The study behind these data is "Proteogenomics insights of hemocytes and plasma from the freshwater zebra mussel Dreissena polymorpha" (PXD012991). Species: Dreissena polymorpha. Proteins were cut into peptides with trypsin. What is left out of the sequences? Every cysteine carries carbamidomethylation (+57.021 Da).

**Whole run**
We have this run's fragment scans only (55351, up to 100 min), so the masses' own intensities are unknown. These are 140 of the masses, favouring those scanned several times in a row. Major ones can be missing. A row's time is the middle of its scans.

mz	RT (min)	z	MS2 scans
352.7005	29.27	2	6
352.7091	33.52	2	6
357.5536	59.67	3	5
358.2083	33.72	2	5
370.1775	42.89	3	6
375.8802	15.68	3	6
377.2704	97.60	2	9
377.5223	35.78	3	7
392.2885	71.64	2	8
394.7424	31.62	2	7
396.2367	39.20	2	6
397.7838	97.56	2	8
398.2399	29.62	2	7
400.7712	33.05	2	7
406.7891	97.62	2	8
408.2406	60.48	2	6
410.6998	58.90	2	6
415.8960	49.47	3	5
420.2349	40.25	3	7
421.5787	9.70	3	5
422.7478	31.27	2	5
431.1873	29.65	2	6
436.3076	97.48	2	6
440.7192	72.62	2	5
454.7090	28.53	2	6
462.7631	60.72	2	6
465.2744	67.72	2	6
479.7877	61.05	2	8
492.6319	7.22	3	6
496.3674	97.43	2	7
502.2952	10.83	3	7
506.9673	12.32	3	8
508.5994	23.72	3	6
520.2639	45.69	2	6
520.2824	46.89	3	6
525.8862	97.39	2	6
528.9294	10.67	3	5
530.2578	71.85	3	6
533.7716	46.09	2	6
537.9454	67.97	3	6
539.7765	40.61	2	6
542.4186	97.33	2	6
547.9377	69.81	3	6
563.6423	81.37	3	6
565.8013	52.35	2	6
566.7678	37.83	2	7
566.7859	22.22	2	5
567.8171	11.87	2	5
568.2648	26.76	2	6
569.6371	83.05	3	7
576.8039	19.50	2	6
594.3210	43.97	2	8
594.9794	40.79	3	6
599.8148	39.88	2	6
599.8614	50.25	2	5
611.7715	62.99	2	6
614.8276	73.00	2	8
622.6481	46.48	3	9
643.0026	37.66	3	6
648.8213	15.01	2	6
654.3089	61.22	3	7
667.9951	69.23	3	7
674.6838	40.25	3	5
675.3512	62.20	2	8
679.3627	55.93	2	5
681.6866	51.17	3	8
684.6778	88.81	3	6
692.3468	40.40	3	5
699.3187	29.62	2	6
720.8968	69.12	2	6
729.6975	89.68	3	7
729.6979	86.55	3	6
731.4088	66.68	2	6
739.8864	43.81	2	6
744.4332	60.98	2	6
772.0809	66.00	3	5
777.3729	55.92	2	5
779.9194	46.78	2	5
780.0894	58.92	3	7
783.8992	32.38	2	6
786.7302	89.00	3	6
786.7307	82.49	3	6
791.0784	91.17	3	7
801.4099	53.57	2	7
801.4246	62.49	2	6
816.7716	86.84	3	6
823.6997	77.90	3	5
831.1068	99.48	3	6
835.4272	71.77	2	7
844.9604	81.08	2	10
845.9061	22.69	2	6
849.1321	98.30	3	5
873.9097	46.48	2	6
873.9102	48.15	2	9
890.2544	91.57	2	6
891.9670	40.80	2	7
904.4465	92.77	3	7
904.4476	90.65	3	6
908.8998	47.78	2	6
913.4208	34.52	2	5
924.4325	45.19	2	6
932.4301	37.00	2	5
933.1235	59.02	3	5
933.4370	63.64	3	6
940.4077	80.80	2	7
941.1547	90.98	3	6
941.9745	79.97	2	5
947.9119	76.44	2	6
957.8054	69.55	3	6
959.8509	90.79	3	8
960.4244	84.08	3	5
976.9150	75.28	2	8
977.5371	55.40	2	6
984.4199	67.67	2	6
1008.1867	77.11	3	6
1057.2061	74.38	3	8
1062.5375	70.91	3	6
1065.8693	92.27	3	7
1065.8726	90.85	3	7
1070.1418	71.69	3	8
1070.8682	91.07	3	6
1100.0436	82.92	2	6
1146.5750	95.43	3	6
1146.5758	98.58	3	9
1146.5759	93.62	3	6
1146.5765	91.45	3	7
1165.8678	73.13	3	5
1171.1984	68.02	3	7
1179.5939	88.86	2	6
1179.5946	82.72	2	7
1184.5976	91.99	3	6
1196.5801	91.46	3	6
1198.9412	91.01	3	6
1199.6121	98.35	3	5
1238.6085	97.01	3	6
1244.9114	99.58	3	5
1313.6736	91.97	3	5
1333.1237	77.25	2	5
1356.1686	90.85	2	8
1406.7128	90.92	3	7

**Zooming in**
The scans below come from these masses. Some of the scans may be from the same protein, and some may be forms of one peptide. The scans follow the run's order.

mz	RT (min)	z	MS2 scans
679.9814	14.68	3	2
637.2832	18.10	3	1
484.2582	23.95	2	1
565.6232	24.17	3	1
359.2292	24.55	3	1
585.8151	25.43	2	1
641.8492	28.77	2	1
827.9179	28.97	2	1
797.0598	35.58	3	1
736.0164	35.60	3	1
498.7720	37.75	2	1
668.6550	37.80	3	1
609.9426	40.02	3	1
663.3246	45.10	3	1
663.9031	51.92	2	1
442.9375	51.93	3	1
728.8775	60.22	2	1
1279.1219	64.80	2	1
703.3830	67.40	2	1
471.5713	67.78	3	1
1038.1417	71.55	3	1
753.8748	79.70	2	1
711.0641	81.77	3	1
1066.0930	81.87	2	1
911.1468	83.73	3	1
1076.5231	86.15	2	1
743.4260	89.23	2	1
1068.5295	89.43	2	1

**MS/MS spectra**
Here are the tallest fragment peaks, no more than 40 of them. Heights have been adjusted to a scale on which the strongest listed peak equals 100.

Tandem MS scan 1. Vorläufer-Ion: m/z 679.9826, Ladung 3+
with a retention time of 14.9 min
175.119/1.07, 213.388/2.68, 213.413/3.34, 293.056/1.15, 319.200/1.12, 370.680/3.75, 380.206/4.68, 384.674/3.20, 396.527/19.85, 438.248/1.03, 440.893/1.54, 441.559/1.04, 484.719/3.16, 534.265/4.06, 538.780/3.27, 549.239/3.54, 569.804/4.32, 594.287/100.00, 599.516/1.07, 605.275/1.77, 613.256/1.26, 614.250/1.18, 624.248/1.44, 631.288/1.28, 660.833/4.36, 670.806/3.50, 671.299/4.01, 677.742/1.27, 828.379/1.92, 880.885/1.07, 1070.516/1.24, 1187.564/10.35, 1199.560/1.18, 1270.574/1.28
Peak annotations:
ion	m/z
y3	319.20
b6 2+	384.67
y4-H2O	438.25
b8 2+	484.72
b9 2+	549.24
b5	631.29
y7	828.38
y9	1070.52
y10	1199.56
Hits:
* KMQQDHAEELDQEHTAK, highly likely, 90%
From: Myosin motor domain-containing protein (DPMN_000729, A0A9D4MHX9)

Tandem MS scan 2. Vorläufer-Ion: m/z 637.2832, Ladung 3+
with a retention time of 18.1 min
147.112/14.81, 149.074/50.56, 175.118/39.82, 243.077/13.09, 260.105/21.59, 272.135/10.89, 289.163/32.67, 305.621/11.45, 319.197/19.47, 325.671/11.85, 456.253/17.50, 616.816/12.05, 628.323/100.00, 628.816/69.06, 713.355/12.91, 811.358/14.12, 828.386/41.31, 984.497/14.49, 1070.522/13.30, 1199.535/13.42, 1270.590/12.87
Compared with scan 1, the neutral mass is about 128.10 Da lighter. The peaks in common include scan 1's y3, y7, y9 and y10.
Peak annotations:
ion	m/z
y1	147.11
b2-NH3	243.08
b2	260.11
y3	319.20
y4	456.25
y6	713.36
y7-NH3	811.36
y7	828.39
y9	1070.52
y10	1199.54
y11	1270.59
Hits:
* MQQDHAEELDQEHTAK, almost certain, 99%
From: Myosin motor domain-containing protein (DPMN_000729, A0A9D4MHX9)

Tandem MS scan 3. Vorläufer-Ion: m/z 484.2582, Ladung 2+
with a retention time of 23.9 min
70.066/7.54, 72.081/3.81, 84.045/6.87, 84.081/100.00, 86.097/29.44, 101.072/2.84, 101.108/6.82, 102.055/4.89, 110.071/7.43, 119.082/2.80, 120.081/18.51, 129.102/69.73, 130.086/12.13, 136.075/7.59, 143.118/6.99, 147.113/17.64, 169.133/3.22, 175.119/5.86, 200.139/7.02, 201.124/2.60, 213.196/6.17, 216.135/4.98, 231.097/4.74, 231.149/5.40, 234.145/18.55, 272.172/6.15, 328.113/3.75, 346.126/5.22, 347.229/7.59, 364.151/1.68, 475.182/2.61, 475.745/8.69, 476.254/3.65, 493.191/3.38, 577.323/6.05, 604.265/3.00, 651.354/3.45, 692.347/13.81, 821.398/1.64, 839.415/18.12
Peak annotations:
ion	m/z
immonium E-H2O	84.05
immonium K-NH3	84.08
immonium L/I	86.10
a1	101.11
immonium E	102.06
immonium F	120.08
y1-H2O	129.10
y1-NH3	130.09
y1	147.11
y2-H2O	216.14
y2	234.15
internal DTE-H2O	328.11
internal DTE	346.13
y3	347.23
internal FDT	364.15
prec-NH3 2+	475.75
internal FDTE	493.19
y5	577.32
b5-NH3	604.27
y6	692.35
b7	821.40
y7	839.42
Hits:
* KFDTELSK, almost certain, 99%
From: Myosin motor domain-containing protein (DPMN_000729, A0A9D4MHX9)

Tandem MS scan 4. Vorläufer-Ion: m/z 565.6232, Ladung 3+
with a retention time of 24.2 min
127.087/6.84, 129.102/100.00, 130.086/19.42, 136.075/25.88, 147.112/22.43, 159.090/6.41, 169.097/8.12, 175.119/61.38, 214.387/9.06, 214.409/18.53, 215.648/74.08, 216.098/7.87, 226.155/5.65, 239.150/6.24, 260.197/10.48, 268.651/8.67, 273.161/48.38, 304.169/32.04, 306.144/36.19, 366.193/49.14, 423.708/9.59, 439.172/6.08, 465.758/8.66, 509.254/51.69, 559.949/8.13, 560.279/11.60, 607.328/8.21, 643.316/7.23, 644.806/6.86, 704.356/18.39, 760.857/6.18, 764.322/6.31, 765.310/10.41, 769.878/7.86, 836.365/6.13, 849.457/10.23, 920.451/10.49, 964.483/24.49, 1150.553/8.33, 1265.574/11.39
Peak annotations:
ion	m/z
b2-NH3 2+	127.09
y1	175.12
y3 2+	215.65
b4 2+	268.65
y4 2+	273.16
b5 2+	304.17
y6 2+	366.19
y7 2+	423.71
b9-H2O 2+	509.25
prec-NH3 3+	559.95
prec-NH3 3+ M+1	560.28
b5	607.33
y5-NH3	643.32
y11 2+	644.81
y13 2+	769.88
b7	849.46
b8	964.48
b10	1150.55
b11	1265.57
Hits:
* RLHEALEDADDVRR, almost certain, 99%
From: Myosin motor domain-containing protein (DPMN_000729, A0A9D4MHX9)

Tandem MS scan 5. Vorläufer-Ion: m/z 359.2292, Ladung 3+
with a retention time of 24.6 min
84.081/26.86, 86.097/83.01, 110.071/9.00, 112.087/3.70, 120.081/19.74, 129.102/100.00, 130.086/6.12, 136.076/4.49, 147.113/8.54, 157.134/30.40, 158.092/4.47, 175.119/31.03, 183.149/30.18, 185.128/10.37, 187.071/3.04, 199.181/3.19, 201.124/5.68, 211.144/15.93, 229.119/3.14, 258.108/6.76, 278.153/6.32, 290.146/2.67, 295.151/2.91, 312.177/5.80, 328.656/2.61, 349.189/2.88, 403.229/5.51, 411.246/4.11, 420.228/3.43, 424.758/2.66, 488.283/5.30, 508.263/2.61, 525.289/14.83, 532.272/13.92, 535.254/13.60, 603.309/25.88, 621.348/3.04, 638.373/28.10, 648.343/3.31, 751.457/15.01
Peak annotations:
ion	m/z
immonium K-NH3	84.08
immonium L/I	86.10
immonium H	110.07
immonium R-NH3	112.09
y1-NH3	158.09
y1	175.12
b2-NH3	211.14
y2-NH3	295.15
y2	312.18
y3	411.25
y7 2+	424.76
y4-NH3	508.26
y4	525.29
y5-NH3	621.35
y5	638.37
y6	751.46
Hits:
* VKPLLNVHR, almost certain, 98%
From: Myosin motor domain-containing protein (DPMN_000729, A0A9D4MHX9)

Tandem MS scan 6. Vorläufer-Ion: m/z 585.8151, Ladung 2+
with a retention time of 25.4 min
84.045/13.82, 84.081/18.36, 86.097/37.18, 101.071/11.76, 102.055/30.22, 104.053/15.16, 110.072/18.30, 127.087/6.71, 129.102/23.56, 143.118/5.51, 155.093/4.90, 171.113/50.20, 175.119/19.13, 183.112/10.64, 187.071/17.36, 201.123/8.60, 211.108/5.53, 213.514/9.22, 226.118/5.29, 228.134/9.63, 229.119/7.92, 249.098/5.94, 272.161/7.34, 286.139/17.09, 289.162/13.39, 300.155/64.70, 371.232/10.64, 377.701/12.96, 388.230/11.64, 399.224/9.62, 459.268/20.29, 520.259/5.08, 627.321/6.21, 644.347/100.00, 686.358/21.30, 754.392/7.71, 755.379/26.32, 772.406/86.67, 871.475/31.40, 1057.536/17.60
Peak annotations:
ion	m/z
immonium E-H2O	84.05
immonium L/I	86.10
immonium Q	101.07
immonium E	102.06
a2	143.12
b2	171.11
y1	175.12
internal GE	187.07
internal EV-CO	201.12
internal EV-H2O	211.11
internal VQ	228.13
internal EV	229.12
a3	272.16
internal GEV	286.14
y2	289.16
b3	300.16
y3	388.23
b4	399.22
y4	459.27
y6-NH3	627.32
y6	644.35
y7-NH3	755.38
y7	772.41
y8	871.48
y10	1057.54
Hits:
* LGEVQGQAVNR, almost certain, 99%
From: Myosin motor domain-containing protein (DPMN_000729, A0A9D4MHX9)

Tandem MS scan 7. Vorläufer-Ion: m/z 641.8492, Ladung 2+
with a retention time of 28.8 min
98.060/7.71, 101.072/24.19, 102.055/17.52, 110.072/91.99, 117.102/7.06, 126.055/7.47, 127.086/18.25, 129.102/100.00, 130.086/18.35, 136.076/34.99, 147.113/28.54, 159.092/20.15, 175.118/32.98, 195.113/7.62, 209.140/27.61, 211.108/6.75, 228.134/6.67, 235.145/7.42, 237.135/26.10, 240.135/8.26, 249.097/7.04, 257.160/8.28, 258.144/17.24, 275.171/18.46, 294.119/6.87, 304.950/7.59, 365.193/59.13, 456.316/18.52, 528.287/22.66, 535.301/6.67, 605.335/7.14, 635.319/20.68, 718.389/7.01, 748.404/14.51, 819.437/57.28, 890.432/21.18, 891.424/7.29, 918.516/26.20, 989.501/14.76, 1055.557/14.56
Peak annotations:
ion	m/z
immonium Q	101.07
immonium H	110.07
y1-H2O	129.10
y1-NH3	130.09
y1	147.11
internal HV-CO	209.14
b2-NH3	211.11
b2	228.13
internal HV	237.14
y2-H2O	257.16
y2-NH3	258.14
y2	275.17
b3	365.19
y9 2+	528.29
b5	535.30
y5	635.32
b7-NH3	718.39
y6	748.40
y7	819.44
y8	918.52
y9	1055.56
Hits:
* VQHVAISCIQK, almost certain, 99%
From: Myosin motor domain-containing protein (DPMN_000729, A0A9D4MHX9)

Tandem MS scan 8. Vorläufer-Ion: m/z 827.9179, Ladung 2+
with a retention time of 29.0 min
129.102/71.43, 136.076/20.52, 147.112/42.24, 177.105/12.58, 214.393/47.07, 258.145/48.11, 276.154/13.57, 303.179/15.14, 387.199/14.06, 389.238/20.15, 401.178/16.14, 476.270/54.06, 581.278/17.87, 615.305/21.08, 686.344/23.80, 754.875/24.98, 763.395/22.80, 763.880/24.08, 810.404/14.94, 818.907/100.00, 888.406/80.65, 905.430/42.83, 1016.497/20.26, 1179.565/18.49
Peak annotations:
ion	m/z
y1-H2O	129.10
immonium Y	136.08
y1	147.11
y2-H2O	258.15
y2	276.15
y3	389.24
b3	401.18
y4	476.27
b10-H2O 2+	581.28
b5	615.31
b6	686.34
y13 2+	763.40
prec-H2O 2+	818.91
b8	888.41
b9	1016.50
b10	1179.57
Hits:
* ERDTLASDKYSLEK, almost certain, 99%
From: Myosin motor domain-containing protein (DPMN_000729, A0A9D4MHX9)

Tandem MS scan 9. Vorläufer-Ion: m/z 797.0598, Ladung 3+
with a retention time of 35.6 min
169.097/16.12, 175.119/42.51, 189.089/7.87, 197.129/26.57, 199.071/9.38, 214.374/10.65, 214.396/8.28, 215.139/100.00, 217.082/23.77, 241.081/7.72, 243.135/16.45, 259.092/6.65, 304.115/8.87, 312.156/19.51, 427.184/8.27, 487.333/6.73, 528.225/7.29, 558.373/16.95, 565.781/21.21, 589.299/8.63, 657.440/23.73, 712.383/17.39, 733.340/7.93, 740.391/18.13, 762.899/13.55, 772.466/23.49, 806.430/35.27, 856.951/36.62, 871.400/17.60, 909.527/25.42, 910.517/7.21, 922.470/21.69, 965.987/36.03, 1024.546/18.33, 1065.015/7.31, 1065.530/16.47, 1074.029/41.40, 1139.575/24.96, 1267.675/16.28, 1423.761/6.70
Peak annotations:
ion	m/z
y1	175.12
internal TS	189.09
internal SE-H2O	199.07
a2	215.14
internal SE	217.08
b2	243.14
internal SES	304.12
b3-H2O	312.16
y4	487.33
b5-H2O	528.23
y5	558.37
y6	657.44
y13 2+	712.38
y14 2+	762.90
y7	772.47
y15 2+	806.43
y16 2+	856.95
y8	909.53
y17 2+	922.47
y18 2+	965.99
y9	1024.55
y20-H2O 2+	1065.02
y20 2+	1074.03
y10	1139.58
y11	1267.68
y13	1423.76
Hits:
* EISESMTSTGVKDDHDVAALKR, almost certain, 99%
From: Myosin motor domain-containing protein (DPMN_000729, A0A9D4MHX9)

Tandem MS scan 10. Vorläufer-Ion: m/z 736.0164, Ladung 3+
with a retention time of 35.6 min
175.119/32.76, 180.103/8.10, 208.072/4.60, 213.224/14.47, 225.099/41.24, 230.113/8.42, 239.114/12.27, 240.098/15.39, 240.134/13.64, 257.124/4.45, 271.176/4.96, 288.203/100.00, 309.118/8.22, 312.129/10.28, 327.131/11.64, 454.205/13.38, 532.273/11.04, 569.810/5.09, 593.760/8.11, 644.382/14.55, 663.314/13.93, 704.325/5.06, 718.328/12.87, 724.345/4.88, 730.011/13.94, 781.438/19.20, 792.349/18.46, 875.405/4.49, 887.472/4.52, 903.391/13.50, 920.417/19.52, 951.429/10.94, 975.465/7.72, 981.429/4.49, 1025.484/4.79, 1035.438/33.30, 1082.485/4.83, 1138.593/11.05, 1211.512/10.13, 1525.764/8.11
Peak annotations:
ion	m/z
y1	175.12
b2-H2O	239.11
b2-NH3	240.10
b2	257.12
y2-NH3	271.18
y2	288.20
b3-NH3	327.13
y4	532.27
y5	663.31
prec-H2O 3+	730.01
y6	792.35
y14 2+	875.41
y7-NH3	903.39
y7	920.42
y16 2+	975.47
b9-H2O	1025.48
y8	1035.44
Hits:
* QQSLKEAEEKDQEMEDLR, almost certain, 99%
From: Myosin motor domain-containing protein (DPMN_000729, A0A9D4MHX9)

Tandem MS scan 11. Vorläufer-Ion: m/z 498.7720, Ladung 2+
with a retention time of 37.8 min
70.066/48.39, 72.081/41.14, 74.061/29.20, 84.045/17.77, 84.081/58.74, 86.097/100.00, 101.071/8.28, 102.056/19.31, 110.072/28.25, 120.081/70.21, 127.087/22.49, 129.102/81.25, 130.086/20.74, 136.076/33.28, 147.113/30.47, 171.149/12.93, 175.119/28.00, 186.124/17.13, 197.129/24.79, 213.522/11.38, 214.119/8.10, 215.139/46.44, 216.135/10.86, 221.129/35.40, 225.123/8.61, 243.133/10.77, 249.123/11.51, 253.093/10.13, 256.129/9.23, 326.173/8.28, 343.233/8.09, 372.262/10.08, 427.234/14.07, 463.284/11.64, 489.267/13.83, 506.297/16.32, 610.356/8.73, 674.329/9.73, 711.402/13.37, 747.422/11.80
Peak annotations:
ion	m/z
immonium T	74.06
immonium E-H2O	84.05
immonium K-NH3	84.08
immonium L/I	86.10
a1	102.06
immonium F	120.08
y1-H2O	129.10
y1-NH3	130.09
y1	147.11
a2	215.14
b2-H2O	225.12
b2	243.13
b3-H2O	326.17
y4-NH3	489.27
y4	506.30
Hits:
* ELTFTSK[+43.0058]K, less likely, 35%
From: Myosin motor domain-containing protein (DPMN_000729, A0A9D4MHX9), if the peptide is right

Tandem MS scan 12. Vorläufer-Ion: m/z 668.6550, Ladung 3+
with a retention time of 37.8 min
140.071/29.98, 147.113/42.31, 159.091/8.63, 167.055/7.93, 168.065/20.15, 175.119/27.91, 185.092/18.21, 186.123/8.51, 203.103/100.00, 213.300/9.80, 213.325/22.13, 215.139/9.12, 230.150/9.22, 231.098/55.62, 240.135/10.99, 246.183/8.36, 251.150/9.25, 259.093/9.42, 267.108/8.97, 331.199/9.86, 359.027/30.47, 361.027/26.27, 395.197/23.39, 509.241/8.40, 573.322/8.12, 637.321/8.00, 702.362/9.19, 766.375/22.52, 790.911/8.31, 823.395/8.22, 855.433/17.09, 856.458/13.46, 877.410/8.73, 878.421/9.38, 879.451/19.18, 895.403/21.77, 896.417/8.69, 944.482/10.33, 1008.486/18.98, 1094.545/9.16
Peak annotations:
ion	m/z
y1	147.11
a2	203.10
y2-CH4SO	230.15
b2	231.10
internal LH	251.15
internal EE	259.09
internal HE	267.11
y3-CH4SO	331.20
y3	395.20
y5-CH4SO	573.32
y5	637.32
y6	766.38
y14-H2O 2+	878.42
y7	879.45
y8	1008.49
Hits:
* TEEELHEKELELETM[+15.9949]K, highly likely, 90%
From: Myosin motor domain-containing protein (DPMN_000729, A0A9D4MHX9)

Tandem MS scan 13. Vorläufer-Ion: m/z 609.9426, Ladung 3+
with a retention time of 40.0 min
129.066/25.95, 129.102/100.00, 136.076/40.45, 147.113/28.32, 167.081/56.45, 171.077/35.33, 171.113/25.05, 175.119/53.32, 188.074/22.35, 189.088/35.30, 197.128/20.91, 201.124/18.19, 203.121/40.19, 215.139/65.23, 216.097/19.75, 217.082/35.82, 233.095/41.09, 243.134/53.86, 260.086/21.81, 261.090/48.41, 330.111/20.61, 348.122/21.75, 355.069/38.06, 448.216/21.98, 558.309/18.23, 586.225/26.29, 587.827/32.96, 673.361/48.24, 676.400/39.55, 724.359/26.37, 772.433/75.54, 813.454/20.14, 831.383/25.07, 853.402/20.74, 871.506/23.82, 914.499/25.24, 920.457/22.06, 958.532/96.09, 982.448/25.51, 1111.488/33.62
Peak annotations:
ion	m/z
y1-H2O	129.10
immonium Y	136.08
y1	147.11
b5-H2O	586.23
y5	724.36
y6	853.40
y7	982.45
y8	1111.49
Hits:
* QMESQIEEEYEERK, highly likely, 90%
From: Myosin motor domain-containing protein (DPMN_000729, A0A9D4MHX9)

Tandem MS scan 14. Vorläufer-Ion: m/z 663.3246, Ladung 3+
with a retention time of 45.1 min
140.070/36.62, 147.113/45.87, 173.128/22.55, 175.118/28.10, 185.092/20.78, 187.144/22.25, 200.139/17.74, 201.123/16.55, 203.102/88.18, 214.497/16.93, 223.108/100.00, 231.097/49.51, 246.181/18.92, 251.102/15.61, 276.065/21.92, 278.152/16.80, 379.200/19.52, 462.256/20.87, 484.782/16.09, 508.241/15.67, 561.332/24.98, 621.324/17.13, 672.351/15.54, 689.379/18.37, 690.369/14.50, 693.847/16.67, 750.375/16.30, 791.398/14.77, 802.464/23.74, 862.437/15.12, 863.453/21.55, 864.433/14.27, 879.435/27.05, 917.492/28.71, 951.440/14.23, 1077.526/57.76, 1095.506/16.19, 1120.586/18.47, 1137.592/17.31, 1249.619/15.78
Compared with scan 12, the neutral mass is about 15.99 Da lighter. Shared peaks include scan 12's b2 and y1. Moved by the same mass: scan 12's y3 to 379.20, y5 to 621.32, y6 to 750.38, y7 to 863.45.
Peak annotations:
ion	m/z
y1	147.11
a2	203.10
b2	231.10
y2	278.15
y3	379.20
y4	508.24
y5	621.32
y11 2+	693.85
y6	750.38
y7	863.45
y14 2+	879.44
y9	1120.59
y10	1249.62
Hits:
* TEEELHEKELELETMK, almost certain, 99%
From: Myosin motor domain-containing protein (DPMN_000729, A0A9D4MHX9)

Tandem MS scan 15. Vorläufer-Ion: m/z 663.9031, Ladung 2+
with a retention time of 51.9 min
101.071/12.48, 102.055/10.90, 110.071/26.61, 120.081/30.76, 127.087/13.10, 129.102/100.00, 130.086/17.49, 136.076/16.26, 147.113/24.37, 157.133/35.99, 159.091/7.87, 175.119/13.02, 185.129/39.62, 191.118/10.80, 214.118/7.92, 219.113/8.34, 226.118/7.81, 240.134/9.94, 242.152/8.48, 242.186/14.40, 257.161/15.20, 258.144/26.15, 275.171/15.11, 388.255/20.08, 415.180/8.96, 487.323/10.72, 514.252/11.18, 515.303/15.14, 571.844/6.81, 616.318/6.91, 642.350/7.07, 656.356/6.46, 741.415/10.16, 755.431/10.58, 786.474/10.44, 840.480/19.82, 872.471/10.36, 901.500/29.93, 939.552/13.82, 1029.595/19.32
Peak annotations:
ion	m/z
immonium Q	101.07
immonium E	102.06
y1-H2O	129.10
y1-NH3	130.09
y1	147.11
a2	157.13
b2	185.13
internal LQ	242.15
internal LK	242.19
y2-H2O	257.16
y2-NH3	258.14
y2	275.17
y3	388.26
internal DAEV	415.18
y4	487.32
y9 2+	515.30
y10 2+	571.84
b7	741.42
y7	786.47
b8	840.48
y8	901.50
b9	939.55
y9	1029.60
Hits:
* ALLKDAEVVLQK, almost certain, 99%
From: Myosin motor domain-containing protein (DPMN_000729, A0A9D4MHX9)

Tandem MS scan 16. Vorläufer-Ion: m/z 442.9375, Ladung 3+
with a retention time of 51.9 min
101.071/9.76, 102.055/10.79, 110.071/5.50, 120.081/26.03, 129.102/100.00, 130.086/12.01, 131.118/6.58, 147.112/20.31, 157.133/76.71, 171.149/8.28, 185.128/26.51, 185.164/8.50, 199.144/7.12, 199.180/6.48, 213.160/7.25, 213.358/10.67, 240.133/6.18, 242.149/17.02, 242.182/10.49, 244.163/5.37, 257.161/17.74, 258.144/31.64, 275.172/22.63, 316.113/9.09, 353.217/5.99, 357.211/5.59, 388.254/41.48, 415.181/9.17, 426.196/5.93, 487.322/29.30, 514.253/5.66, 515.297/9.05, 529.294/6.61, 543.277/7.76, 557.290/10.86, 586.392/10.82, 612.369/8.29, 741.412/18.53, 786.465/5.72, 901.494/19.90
The same neutral mass as scan 15, in a different charge state and at about the same time. Shared peaks include scan 15's b7, y1, y2, y3, y4, y7, y8 and y9 2+.
Peak annotations:
ion	m/z
immonium Q	101.07
immonium E	102.06
y1-H2O	129.10
y1-NH3	130.09
y1	147.11
a2	157.13
internal VV-CO	171.15
b2	185.13
internal VL-CO	185.16
internal VV	199.14
internal VL	213.16
internal LQ	242.15
y4 2+	244.16
y2-H2O	257.16
y2-NH3	258.14
y2	275.17
internal DAE	316.11
internal LKD	357.21
y3	388.25
internal DAEV	415.18
y4	487.32
y9 2+	515.30
y5	586.39
b6	612.37
b7	741.41
y7	786.47
y8	901.49
Hits:
* ALLKDAEVVLQK, almost certain, 99%
From: Myosin motor domain-containing protein (DPMN_000729, A0A9D4MHX9)

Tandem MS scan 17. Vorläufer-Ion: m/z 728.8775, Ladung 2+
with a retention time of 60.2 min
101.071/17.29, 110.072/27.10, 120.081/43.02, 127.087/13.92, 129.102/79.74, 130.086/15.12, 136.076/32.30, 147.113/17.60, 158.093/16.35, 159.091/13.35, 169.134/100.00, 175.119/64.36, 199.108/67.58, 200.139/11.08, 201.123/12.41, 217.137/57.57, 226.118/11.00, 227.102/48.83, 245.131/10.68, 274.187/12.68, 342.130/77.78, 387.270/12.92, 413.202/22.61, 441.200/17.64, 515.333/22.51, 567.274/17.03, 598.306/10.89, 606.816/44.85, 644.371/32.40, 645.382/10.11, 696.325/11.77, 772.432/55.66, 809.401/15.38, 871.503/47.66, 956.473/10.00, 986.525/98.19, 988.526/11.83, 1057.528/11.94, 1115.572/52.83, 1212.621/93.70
Peak annotations:
ion	m/z
immonium Q	101.07
y1-NH3	158.09
y1	175.12
internal PE-CO	199.11
a2	217.14
internal PE	227.10
b2	245.13
y2	274.19
internal PED	342.13
y3	387.27
internal PEDV	441.20
y4	515.33
y10-NH3 2+	598.31
y10 2+	606.82
y5	644.37
y6	772.43
y7	871.50
y8	986.53
y9	1115.57
y10	1212.62
Hits:
* LMPEDVQEQLVR, almost certain, 99%
From: E3 UFM1-protein ligase 1-like domain-containing protein (DPMN_043979, A0A9D4D241)

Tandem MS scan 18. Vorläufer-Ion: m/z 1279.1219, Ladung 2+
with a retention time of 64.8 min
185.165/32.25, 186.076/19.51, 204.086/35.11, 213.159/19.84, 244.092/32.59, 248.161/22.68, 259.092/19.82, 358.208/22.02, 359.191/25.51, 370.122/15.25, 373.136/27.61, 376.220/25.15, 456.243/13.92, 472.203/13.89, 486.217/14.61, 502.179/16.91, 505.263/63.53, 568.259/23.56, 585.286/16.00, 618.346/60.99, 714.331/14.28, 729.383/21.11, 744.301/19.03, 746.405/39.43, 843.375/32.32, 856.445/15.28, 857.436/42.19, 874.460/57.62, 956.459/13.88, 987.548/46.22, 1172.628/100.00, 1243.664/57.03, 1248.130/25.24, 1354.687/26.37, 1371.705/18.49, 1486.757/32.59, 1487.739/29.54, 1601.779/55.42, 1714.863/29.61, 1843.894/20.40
Peak annotations:
ion	m/z
a2	185.17
b2	213.16
internal DQ	244.09
y2	248.16
internal EE	259.09
y3-H2O	358.21
y3-NH3	359.19
internal DQE	373.14
y3	376.22
b4	456.24
internal LDDQ	472.20
internal IDQE	486.22
internal DQEE	502.18
y4	505.26
b5-NH3	568.26
b5	585.29
y5	618.35
b6	714.33
y6-NH3	729.38
y6	746.41
b7	843.38
y7-NH3	857.44
y7	874.46
b8	956.46
y8	987.55
y10	1172.63
y11	1243.66
y12-NH3	1354.69
y13	1486.76
y14	1601.78
y15	1714.86
y16	1843.89
Hits:
* VIDQEEELDDQAGQIQQLEQTK, almost certain, 99%
From: Myosin motor domain-containing protein (DPMN_000729, A0A9D4MHX9)

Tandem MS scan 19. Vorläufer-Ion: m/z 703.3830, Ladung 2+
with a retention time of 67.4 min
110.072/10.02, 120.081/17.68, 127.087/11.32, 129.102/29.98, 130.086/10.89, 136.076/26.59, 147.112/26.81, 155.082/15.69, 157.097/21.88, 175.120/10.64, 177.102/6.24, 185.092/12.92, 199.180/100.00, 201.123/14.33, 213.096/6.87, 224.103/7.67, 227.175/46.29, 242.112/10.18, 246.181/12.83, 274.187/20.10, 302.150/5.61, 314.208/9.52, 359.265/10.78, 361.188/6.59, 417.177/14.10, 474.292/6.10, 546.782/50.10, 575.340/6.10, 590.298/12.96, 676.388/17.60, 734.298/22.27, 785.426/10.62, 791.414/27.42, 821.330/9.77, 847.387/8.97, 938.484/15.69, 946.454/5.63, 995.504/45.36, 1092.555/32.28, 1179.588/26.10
Peak annotations:
ion	m/z
immonium F	120.08
internal PG-CO	127.09
y1-H2O	129.10
y1-NH3	130.09
y1	147.11
internal PG	155.08
internal SP-CO	157.10
internal SP	185.09
a2	199.18
internal IS	201.12
internal SPG-H2O	224.10
b2	227.18
internal SPG	242.11
y2	246.18
internal PGF	302.15
b3	314.21
y3	359.27
internal PGFD	417.18
y4	474.29
y10 2+	546.78
y5	575.34
y11 2+	590.30
y6	676.39
y7	791.41
y8	938.48
y9	995.50
y10	1092.56
y11	1179.59
Hits:
* LISPGFDTTDIVK, almost certain, 99%
From: Aminoacyl tRNA synthase complex-interacting multifunctional protein 2 (DPMN_160499, A0A9D4ERC1)

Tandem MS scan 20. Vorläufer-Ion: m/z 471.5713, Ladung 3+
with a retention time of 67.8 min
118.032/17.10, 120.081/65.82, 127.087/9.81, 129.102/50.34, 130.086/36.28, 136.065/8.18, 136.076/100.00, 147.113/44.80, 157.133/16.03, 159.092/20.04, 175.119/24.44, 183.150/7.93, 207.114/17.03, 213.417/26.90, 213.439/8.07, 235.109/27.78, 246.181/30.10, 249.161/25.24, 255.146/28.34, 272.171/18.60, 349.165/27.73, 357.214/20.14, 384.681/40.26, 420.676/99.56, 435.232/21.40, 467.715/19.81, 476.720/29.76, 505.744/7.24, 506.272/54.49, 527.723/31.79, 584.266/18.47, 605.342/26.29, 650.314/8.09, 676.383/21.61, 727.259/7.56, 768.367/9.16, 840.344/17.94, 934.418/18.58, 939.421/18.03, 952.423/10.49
Peak annotations:
ion	m/z
y1-H2O	129.10
y1-NH3	130.09
immonium Y	136.08
y1	147.11
y2	246.18
a2	249.16
y3-H2O	357.21
y8-H2O 2+	467.72
y8 2+	476.72
y11 2+	650.31
b7	840.34
y8-H2O	934.42
b8	939.42
y8	952.42
Hits:
* IYALPEDVVEVK plus a calcium ion in place of two protons (+37.947 Da), site not determined, highly likely, 90%
From: Calponin-homology (CH) domain-containing protein (DPMN_006173, A0A9D4RV60)
Probably mixed in: TSACGLFAVAYPR (3+, m/z 471.57): y1 175.12, y2 272.17, y3 435.23, y4 506.27, y5 605.34, y6 676.38

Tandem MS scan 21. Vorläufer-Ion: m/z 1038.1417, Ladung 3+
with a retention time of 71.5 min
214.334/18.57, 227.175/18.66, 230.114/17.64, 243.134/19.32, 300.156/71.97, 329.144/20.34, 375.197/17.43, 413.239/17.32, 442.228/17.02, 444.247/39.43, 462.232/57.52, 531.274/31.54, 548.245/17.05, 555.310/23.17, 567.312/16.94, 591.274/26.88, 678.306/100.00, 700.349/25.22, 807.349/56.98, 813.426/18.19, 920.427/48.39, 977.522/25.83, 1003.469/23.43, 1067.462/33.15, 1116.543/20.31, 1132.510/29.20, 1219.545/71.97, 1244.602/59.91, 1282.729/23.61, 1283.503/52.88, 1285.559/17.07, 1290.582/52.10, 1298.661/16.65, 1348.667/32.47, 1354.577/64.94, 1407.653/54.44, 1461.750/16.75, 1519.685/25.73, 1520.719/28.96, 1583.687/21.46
Peak annotations:
ion	m/z
internal TQ	230.11
internal EL	243.13
b3	300.16
y3	375.20
b4	413.24
y4	462.23
b6-H2O	567.31
y5	591.27
y6	678.31
b7	700.35
y7	807.35
b8	813.43
y8	920.43
y9-CH4SO	1003.47
y9	1067.46
y10-CH4SO	1132.51
y11-CH4SO	1219.55
y12-CH4SO	1290.58
y12	1354.58
y14-CH4SO	1519.69
y14	1583.69
Hits:
* VAELTADLAEENTTATQASEM[+15.9949]LESESAER, highly likely, 90%
From: Myosin motor domain-containing protein (DPMN_000729, A0A9D4MHX9)

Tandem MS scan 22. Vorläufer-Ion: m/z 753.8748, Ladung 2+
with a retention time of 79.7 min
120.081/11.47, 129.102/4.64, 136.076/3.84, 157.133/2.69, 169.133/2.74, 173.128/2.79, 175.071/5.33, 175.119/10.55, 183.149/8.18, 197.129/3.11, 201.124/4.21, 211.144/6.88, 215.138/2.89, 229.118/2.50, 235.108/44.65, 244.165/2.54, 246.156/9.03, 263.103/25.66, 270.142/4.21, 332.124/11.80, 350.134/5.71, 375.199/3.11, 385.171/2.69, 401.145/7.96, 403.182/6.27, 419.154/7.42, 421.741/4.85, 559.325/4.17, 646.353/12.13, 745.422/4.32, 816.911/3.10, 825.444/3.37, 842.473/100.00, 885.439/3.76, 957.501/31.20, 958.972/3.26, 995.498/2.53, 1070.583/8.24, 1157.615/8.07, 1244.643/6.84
Peak annotations:
ion	m/z
immonium F	120.08
internal PV-CO	169.13
internal SL-CO	173.13
internal SS	175.07
y1	175.12
internal PV	197.13
internal SL	201.12
internal LD	229.12
a2	235.11
y2	246.16
b2	263.10
b3-H2O	332.12
b3	350.13
y3	375.20
internal SSLD	403.18
b4-H2O	419.15
y8 2+	421.74
y5	559.33
y6	646.35
y7	745.42
y8-NH3	825.44
y8	842.47
y9	957.50
y10	1070.58
y11	1157.62
y12	1244.64
Hits:
* DFSSLDPVSALEAR, almost certain, 99%
From: Aminoacyl tRNA synthase complex-interacting multifunctional protein 2 (DPMN_160499, A0A9D4ERC1)

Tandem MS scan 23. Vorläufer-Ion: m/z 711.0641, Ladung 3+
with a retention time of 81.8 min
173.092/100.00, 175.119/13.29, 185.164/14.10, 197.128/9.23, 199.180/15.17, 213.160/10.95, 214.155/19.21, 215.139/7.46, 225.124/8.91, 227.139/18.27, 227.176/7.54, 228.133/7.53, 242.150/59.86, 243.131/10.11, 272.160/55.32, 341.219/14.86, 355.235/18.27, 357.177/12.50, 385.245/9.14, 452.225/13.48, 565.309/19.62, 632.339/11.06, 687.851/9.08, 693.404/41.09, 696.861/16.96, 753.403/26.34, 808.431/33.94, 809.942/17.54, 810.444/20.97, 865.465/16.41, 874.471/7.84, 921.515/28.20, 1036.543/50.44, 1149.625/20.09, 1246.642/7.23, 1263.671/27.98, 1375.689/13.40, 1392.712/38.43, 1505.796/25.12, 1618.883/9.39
Peak annotations:
ion	m/z
b2	173.09
y1	175.12
internal VL-CO	185.16
internal II-CO	199.18
internal VL	213.16
internal LQ-CO	214.16
internal II	227.18
internal NL	228.13
internal LQ	242.15
b3	272.16
internal VLQ	341.22
internal LQI	355.24
internal IEN	357.18
b4	385.25
y3	452.23
y4	565.31
y10 2+	632.34
y11-H2O 2+	687.85
y5	693.40
y11 2+	696.86
y12 2+	753.40
y6	808.43
y13 2+	809.94
y13 2+ M+1	810.44
y14-NH3 2+	865.47
y7	921.52
y8	1036.54
y9	1149.63
y10-NH3	1246.64
y10	1263.67
y11-NH3	1375.69
y11	1392.71
y12	1505.80
y13	1618.88
Hits:
* TAVLQIIENLDIDKLNYR, almost certain, 99%
From: Myosin motor domain-containing protein (DPMN_000729, A0A9D4MHX9)

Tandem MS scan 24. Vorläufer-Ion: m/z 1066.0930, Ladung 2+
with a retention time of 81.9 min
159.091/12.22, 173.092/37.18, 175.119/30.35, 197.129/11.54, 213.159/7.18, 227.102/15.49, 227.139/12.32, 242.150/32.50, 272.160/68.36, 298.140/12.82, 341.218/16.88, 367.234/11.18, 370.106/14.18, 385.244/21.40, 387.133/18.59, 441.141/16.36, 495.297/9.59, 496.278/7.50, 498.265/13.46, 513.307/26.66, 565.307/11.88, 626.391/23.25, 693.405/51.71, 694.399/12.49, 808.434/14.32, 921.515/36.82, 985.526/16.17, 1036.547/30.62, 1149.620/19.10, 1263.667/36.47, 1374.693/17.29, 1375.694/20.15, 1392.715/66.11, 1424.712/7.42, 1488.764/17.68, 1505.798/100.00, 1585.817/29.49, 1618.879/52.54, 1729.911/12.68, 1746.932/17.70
Same neutral mass as scan 23, at another charge and at about the same time. The peaks in common include that scan's y6, y7, y8, y9, y10, y11, y12 and y13.
Peak annotations:
ion	m/z
b2	173.09
y1	175.12
internal VL	213.16
internal LQ	242.15
b3	272.16
internal VLQ	341.22
b4-H2O	367.23
b4	385.24
b5-H2O	495.30
b5-NH3	496.28
b5	513.31
y4	565.31
b6	626.39
y5	693.41
y6	808.43
y7	921.52
y8	1036.55
y9	1149.62
y10	1263.67
y11-H2O	1374.69
y11-NH3	1375.69
y11	1392.72
y12-NH3	1488.76
y12	1505.80
y13	1618.88
y14-NH3	1729.91
y14	1746.93
Hits:
* TAVLQIIENLDIDKLNYR, almost certain, 99%
From: Myosin motor domain-containing protein (DPMN_000729, A0A9D4MHX9)

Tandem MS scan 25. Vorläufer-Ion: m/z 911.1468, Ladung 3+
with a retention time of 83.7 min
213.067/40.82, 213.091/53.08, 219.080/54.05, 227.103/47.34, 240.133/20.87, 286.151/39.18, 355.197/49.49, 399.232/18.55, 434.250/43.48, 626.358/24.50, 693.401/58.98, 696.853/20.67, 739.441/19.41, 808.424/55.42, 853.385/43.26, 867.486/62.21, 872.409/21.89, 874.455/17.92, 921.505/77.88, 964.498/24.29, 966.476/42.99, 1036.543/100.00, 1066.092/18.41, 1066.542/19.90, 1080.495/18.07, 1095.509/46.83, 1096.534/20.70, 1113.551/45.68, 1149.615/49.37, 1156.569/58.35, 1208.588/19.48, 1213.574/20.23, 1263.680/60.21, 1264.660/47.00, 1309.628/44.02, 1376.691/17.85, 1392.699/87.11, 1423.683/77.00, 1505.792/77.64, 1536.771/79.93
Compared with scan 24, this peptide measures about 600.25 Da heavier. Recurring here: that scan's y5, y6, y7, y8, y9, y11 and y12. Moved by the same mass: that scan's b3 to 872.41 (b8 here), b5 to 1113.55 (b10 here).
Peak annotations:
ion	m/z
a2	219.08
internal PE	227.10
internal PEK	355.20
y5	693.40
y11 2+	696.85
y6	808.42
b8	872.41
y7	921.51
y8	1036.54
y18 2+	1066.09
b10-NH3	1096.53
b10	1113.55
y9	1149.62
y11	1392.70
y12	1505.79
Hits:
* DMPEKTAVLQIIENLDIDKLNYR, almost certain, 99%
From: Myosin motor domain-containing protein (DPMN_000729, A0A9D4MHX9)

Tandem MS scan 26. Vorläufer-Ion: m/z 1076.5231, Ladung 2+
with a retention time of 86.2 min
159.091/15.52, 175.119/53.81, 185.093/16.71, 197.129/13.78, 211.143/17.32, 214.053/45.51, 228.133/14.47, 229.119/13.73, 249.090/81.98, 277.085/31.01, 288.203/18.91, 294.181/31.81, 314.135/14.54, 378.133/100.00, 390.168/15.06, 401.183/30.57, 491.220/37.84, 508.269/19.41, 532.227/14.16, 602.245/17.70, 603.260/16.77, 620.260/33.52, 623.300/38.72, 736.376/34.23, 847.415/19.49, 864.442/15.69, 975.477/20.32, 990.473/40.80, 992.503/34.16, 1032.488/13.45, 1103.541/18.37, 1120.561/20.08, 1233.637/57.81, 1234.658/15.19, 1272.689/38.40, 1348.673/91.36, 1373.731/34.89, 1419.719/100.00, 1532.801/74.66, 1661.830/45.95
Peak annotations:
ion	m/z
b2-CH4SO	185.09
internal DL	229.12
b2	249.09
internal M[+15.9949]E	277.09
y2	294.18
b3-CH4SO	314.14
b3	378.13
internal M[+15.9949]EL	390.17
b4	491.22
y4	508.27
b5-H2O	602.25
b5	620.26
y5	623.30
y6	736.38
y7-NH3	847.42
y7	864.44
y8-NH3	975.48
y8	992.50
b9	1032.49
y9-NH3	1103.54
y9	1120.56
y10	1233.64
y11	1348.67
y12	1419.72
y13	1532.80
y14	1661.83
Hits:
* TM[+15.9949]ELELADLQQQLDDVFK, almost certain, 99%
From: Myosin motor domain-containing protein (DPMN_000729, A0A9D4MHX9)

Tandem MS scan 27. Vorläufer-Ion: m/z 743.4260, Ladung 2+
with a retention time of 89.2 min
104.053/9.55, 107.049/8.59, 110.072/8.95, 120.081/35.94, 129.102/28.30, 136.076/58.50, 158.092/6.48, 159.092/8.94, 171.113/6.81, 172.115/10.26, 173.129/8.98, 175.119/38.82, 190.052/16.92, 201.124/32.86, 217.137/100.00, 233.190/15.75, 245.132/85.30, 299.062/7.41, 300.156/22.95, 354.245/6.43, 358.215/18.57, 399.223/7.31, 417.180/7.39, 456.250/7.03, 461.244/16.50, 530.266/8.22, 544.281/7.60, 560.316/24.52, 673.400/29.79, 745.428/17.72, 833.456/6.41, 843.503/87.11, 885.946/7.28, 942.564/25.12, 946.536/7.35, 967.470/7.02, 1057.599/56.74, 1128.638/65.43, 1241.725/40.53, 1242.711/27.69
Peak annotations:
ion	m/z
immonium M	104.05
y1-NH3	158.09
internal VA	171.11
internal VT-CO	173.13
y1	175.12
internal VT	201.12
a2	217.14
b2	245.13
internal IAD	300.16
b3	358.22
internal IADV	399.22
y5	461.24
b5	544.28
y6	560.32
y7	673.40
y9	843.50
y10	942.56
y11	1057.60
y12	1128.64
y13	1241.73
Hits:
* MIIADVVAIVTGGAR, almost certain, 99%
From: 15-hydroxyprostaglandin dehydrogenase [NAD(+)] (DPMN_112901, A0A9D4KH61)

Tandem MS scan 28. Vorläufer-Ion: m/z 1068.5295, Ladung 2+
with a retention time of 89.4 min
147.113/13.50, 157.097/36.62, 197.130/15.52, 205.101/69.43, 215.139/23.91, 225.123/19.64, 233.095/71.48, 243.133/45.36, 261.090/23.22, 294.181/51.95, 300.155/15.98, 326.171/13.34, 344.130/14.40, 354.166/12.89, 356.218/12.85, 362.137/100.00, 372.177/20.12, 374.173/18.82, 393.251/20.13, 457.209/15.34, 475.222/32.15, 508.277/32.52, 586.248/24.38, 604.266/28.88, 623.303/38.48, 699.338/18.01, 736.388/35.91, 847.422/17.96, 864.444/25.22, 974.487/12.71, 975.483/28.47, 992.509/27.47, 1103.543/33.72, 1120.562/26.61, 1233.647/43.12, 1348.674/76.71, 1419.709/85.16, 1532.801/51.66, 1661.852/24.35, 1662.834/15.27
Against scan 26, the neutral mass is about 15.99 Da lighter. The peaks in common include scan 26's y7, y8, y9, y10, y11, y12, y13 and y14. Moved by the same mass: scan 26's b3 to 362.14, b4 to 475.22, b5 to 604.27.
Peak annotations:
ion	m/z
y1	147.11
a2	205.10
internal EL-CO	215.14
internal EL-H2O	225.12
b2	233.10
internal EL	243.13
internal ME	261.09
y2	294.18
internal LAD	300.16
b3-H2O	344.13
internal ELE-H2O	354.17
internal LEL	356.22
b3	362.14
internal ELE	372.18
internal MEL	374.17
y3	393.25
b4-H2O	457.21
b4	475.22
y4	508.28
b5-H2O	586.25
b5	604.27
y5	623.30
b6-H2O	699.34
y6	736.39
y7-NH3	847.42
y7	864.44
y8-H2O	974.49
y8-NH3	975.48
y8	992.51
y9-NH3	1103.54
y9	1120.56
y10	1233.65
y11	1348.67
y12	1419.71
y13	1532.80
y14	1661.85
Hits:
* TMELELADLQQQLDDVFK, almost certain, 99%
From: Myosin motor domain-containing protein (DPMN_000729, A0A9D4MHX9)

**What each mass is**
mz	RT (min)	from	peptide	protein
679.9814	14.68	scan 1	KMQQDHAEELDQEHTAK	Myosin motor domain-containing protein (A0A9D4MHX9)
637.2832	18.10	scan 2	MQQDHAEELDQEHTAK	Myosin motor domain-containing protein (A0A9D4MHX9)
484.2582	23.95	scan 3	KFDTELSK	Myosin motor domain-containing protein (A0A9D4MHX9)
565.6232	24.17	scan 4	RLHEALEDADDVRR	Myosin motor domain-containing protein (A0A9D4MHX9)
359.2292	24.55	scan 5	VKPLLNVHR	Myosin motor domain-containing protein (A0A9D4MHX9)
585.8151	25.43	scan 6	LGEVQGQAVNR	Myosin motor domain-containing protein (A0A9D4MHX9)
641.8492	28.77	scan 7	VQHVAISCIQK	Myosin motor domain-containing protein (A0A9D4MHX9)
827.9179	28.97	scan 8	ERDTLASDKYSLEK	Myosin motor domain-containing protein (A0A9D4MHX9)
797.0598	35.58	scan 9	EISESMTSTGVKDDHDVAALKR	Myosin motor domain-containing protein (A0A9D4MHX9)
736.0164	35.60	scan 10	QQSLKEAEEKDQEMEDLR	Myosin motor domain-containing protein (A0A9D4MHX9)
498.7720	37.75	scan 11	ELTFTSK[+43.0058]K (only a guess)	Myosin motor domain-containing protein (A0A9D4MHX9), if the peptide is right
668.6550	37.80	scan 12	TEEELHEKELELETM[+15.9949]K	Myosin motor domain-containing protein (A0A9D4MHX9)
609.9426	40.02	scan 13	QMESQIEEEYEERK	Myosin motor domain-containing protein (A0A9D4MHX9)
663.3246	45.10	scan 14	TEEELHEKELELETMK	Myosin motor domain-containing protein (A0A9D4MHX9)
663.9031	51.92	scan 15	ALLKDAEVVLQK	Myosin motor domain-containing protein (A0A9D4MHX9)
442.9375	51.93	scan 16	ALLKDAEVVLQK	Myosin motor domain-containing protein (A0A9D4MHX9)
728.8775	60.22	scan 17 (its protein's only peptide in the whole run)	LMPEDVQEQLVR	E3 UFM1-protein ligase 1-like domain-containing protein (A0A9D4D241) (rests on one peptide)
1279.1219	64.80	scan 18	VIDQEEELDDQAGQIQQLEQTK	Myosin motor domain-containing protein (A0A9D4MHX9)
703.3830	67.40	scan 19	LISPGFDTTDIVK	Aminoacyl tRNA synthase complex-interacting multifunctional protein 2 (A0A9D4ERC1)
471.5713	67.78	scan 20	IYALPEDVVEVK + a calcium ion in place of two protons (+37.947 Da) (site open)	Calponin-homology (CH) domain-containing protein (A0A9D4RV60)
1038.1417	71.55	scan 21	VAELTADLAEENTTATQASEM[+15.9949]LESESAER	Myosin motor domain-containing protein (A0A9D4MHX9)
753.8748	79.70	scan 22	DFSSLDPVSALEAR	Aminoacyl tRNA synthase complex-interacting multifunctional protein 2 (A0A9D4ERC1)
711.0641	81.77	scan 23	TAVLQIIENLDIDKLNYR	Myosin motor domain-containing protein (A0A9D4MHX9)
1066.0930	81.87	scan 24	TAVLQIIENLDIDKLNYR	Myosin motor domain-containing protein (A0A9D4MHX9)
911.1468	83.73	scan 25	DMPEKTAVLQIIENLDIDKLNYR	Myosin motor domain-containing protein (A0A9D4MHX9)
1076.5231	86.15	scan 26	TM[+15.9949]ELELADLQQQLDDVFK	Myosin motor domain-containing protein (A0A9D4MHX9)
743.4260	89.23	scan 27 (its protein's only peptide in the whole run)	MIIADVVAIVTGGAR	15-hydroxyprostaglandin dehydrogenase [NAD(+)] (A0A9D4KH61) (rests on one peptide)
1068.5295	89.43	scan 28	TMELELADLQQQLDDVFK	Myosin motor domain-containing protein (A0A9D4MHX9)

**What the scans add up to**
- Scans 1, 2, 3, 4, 5, 6, 7, 8, 9, 10, 12, 13, 14, 15, 16, 18, 21, 23, 24, 25, 26 and 28: 18 peptides of Myosin motor domain-containing protein (DPMN_000729, A0A9D4MHX9). These scans cover residues 1434-1456, 1505-1515, 1535-1559, 1583-1611, 1681-1697, 1703-1716, 1755-1762, 1780-1793, 1815-1836, 1845-1866, 1878-1895, 1904-1917, 1930-1940, 1957-1968 and 2002-2019 of its 2023 residues. Scan 11 may belong here too.
- Scans 19 and 22: 2 peptides of Aminoacyl tRNA synthase complex-interacting multifunctional protein 2 (DPMN_160499, A0A9D4ERC1). These scans cover residues 38-51 and 216-228 of its 317 residues.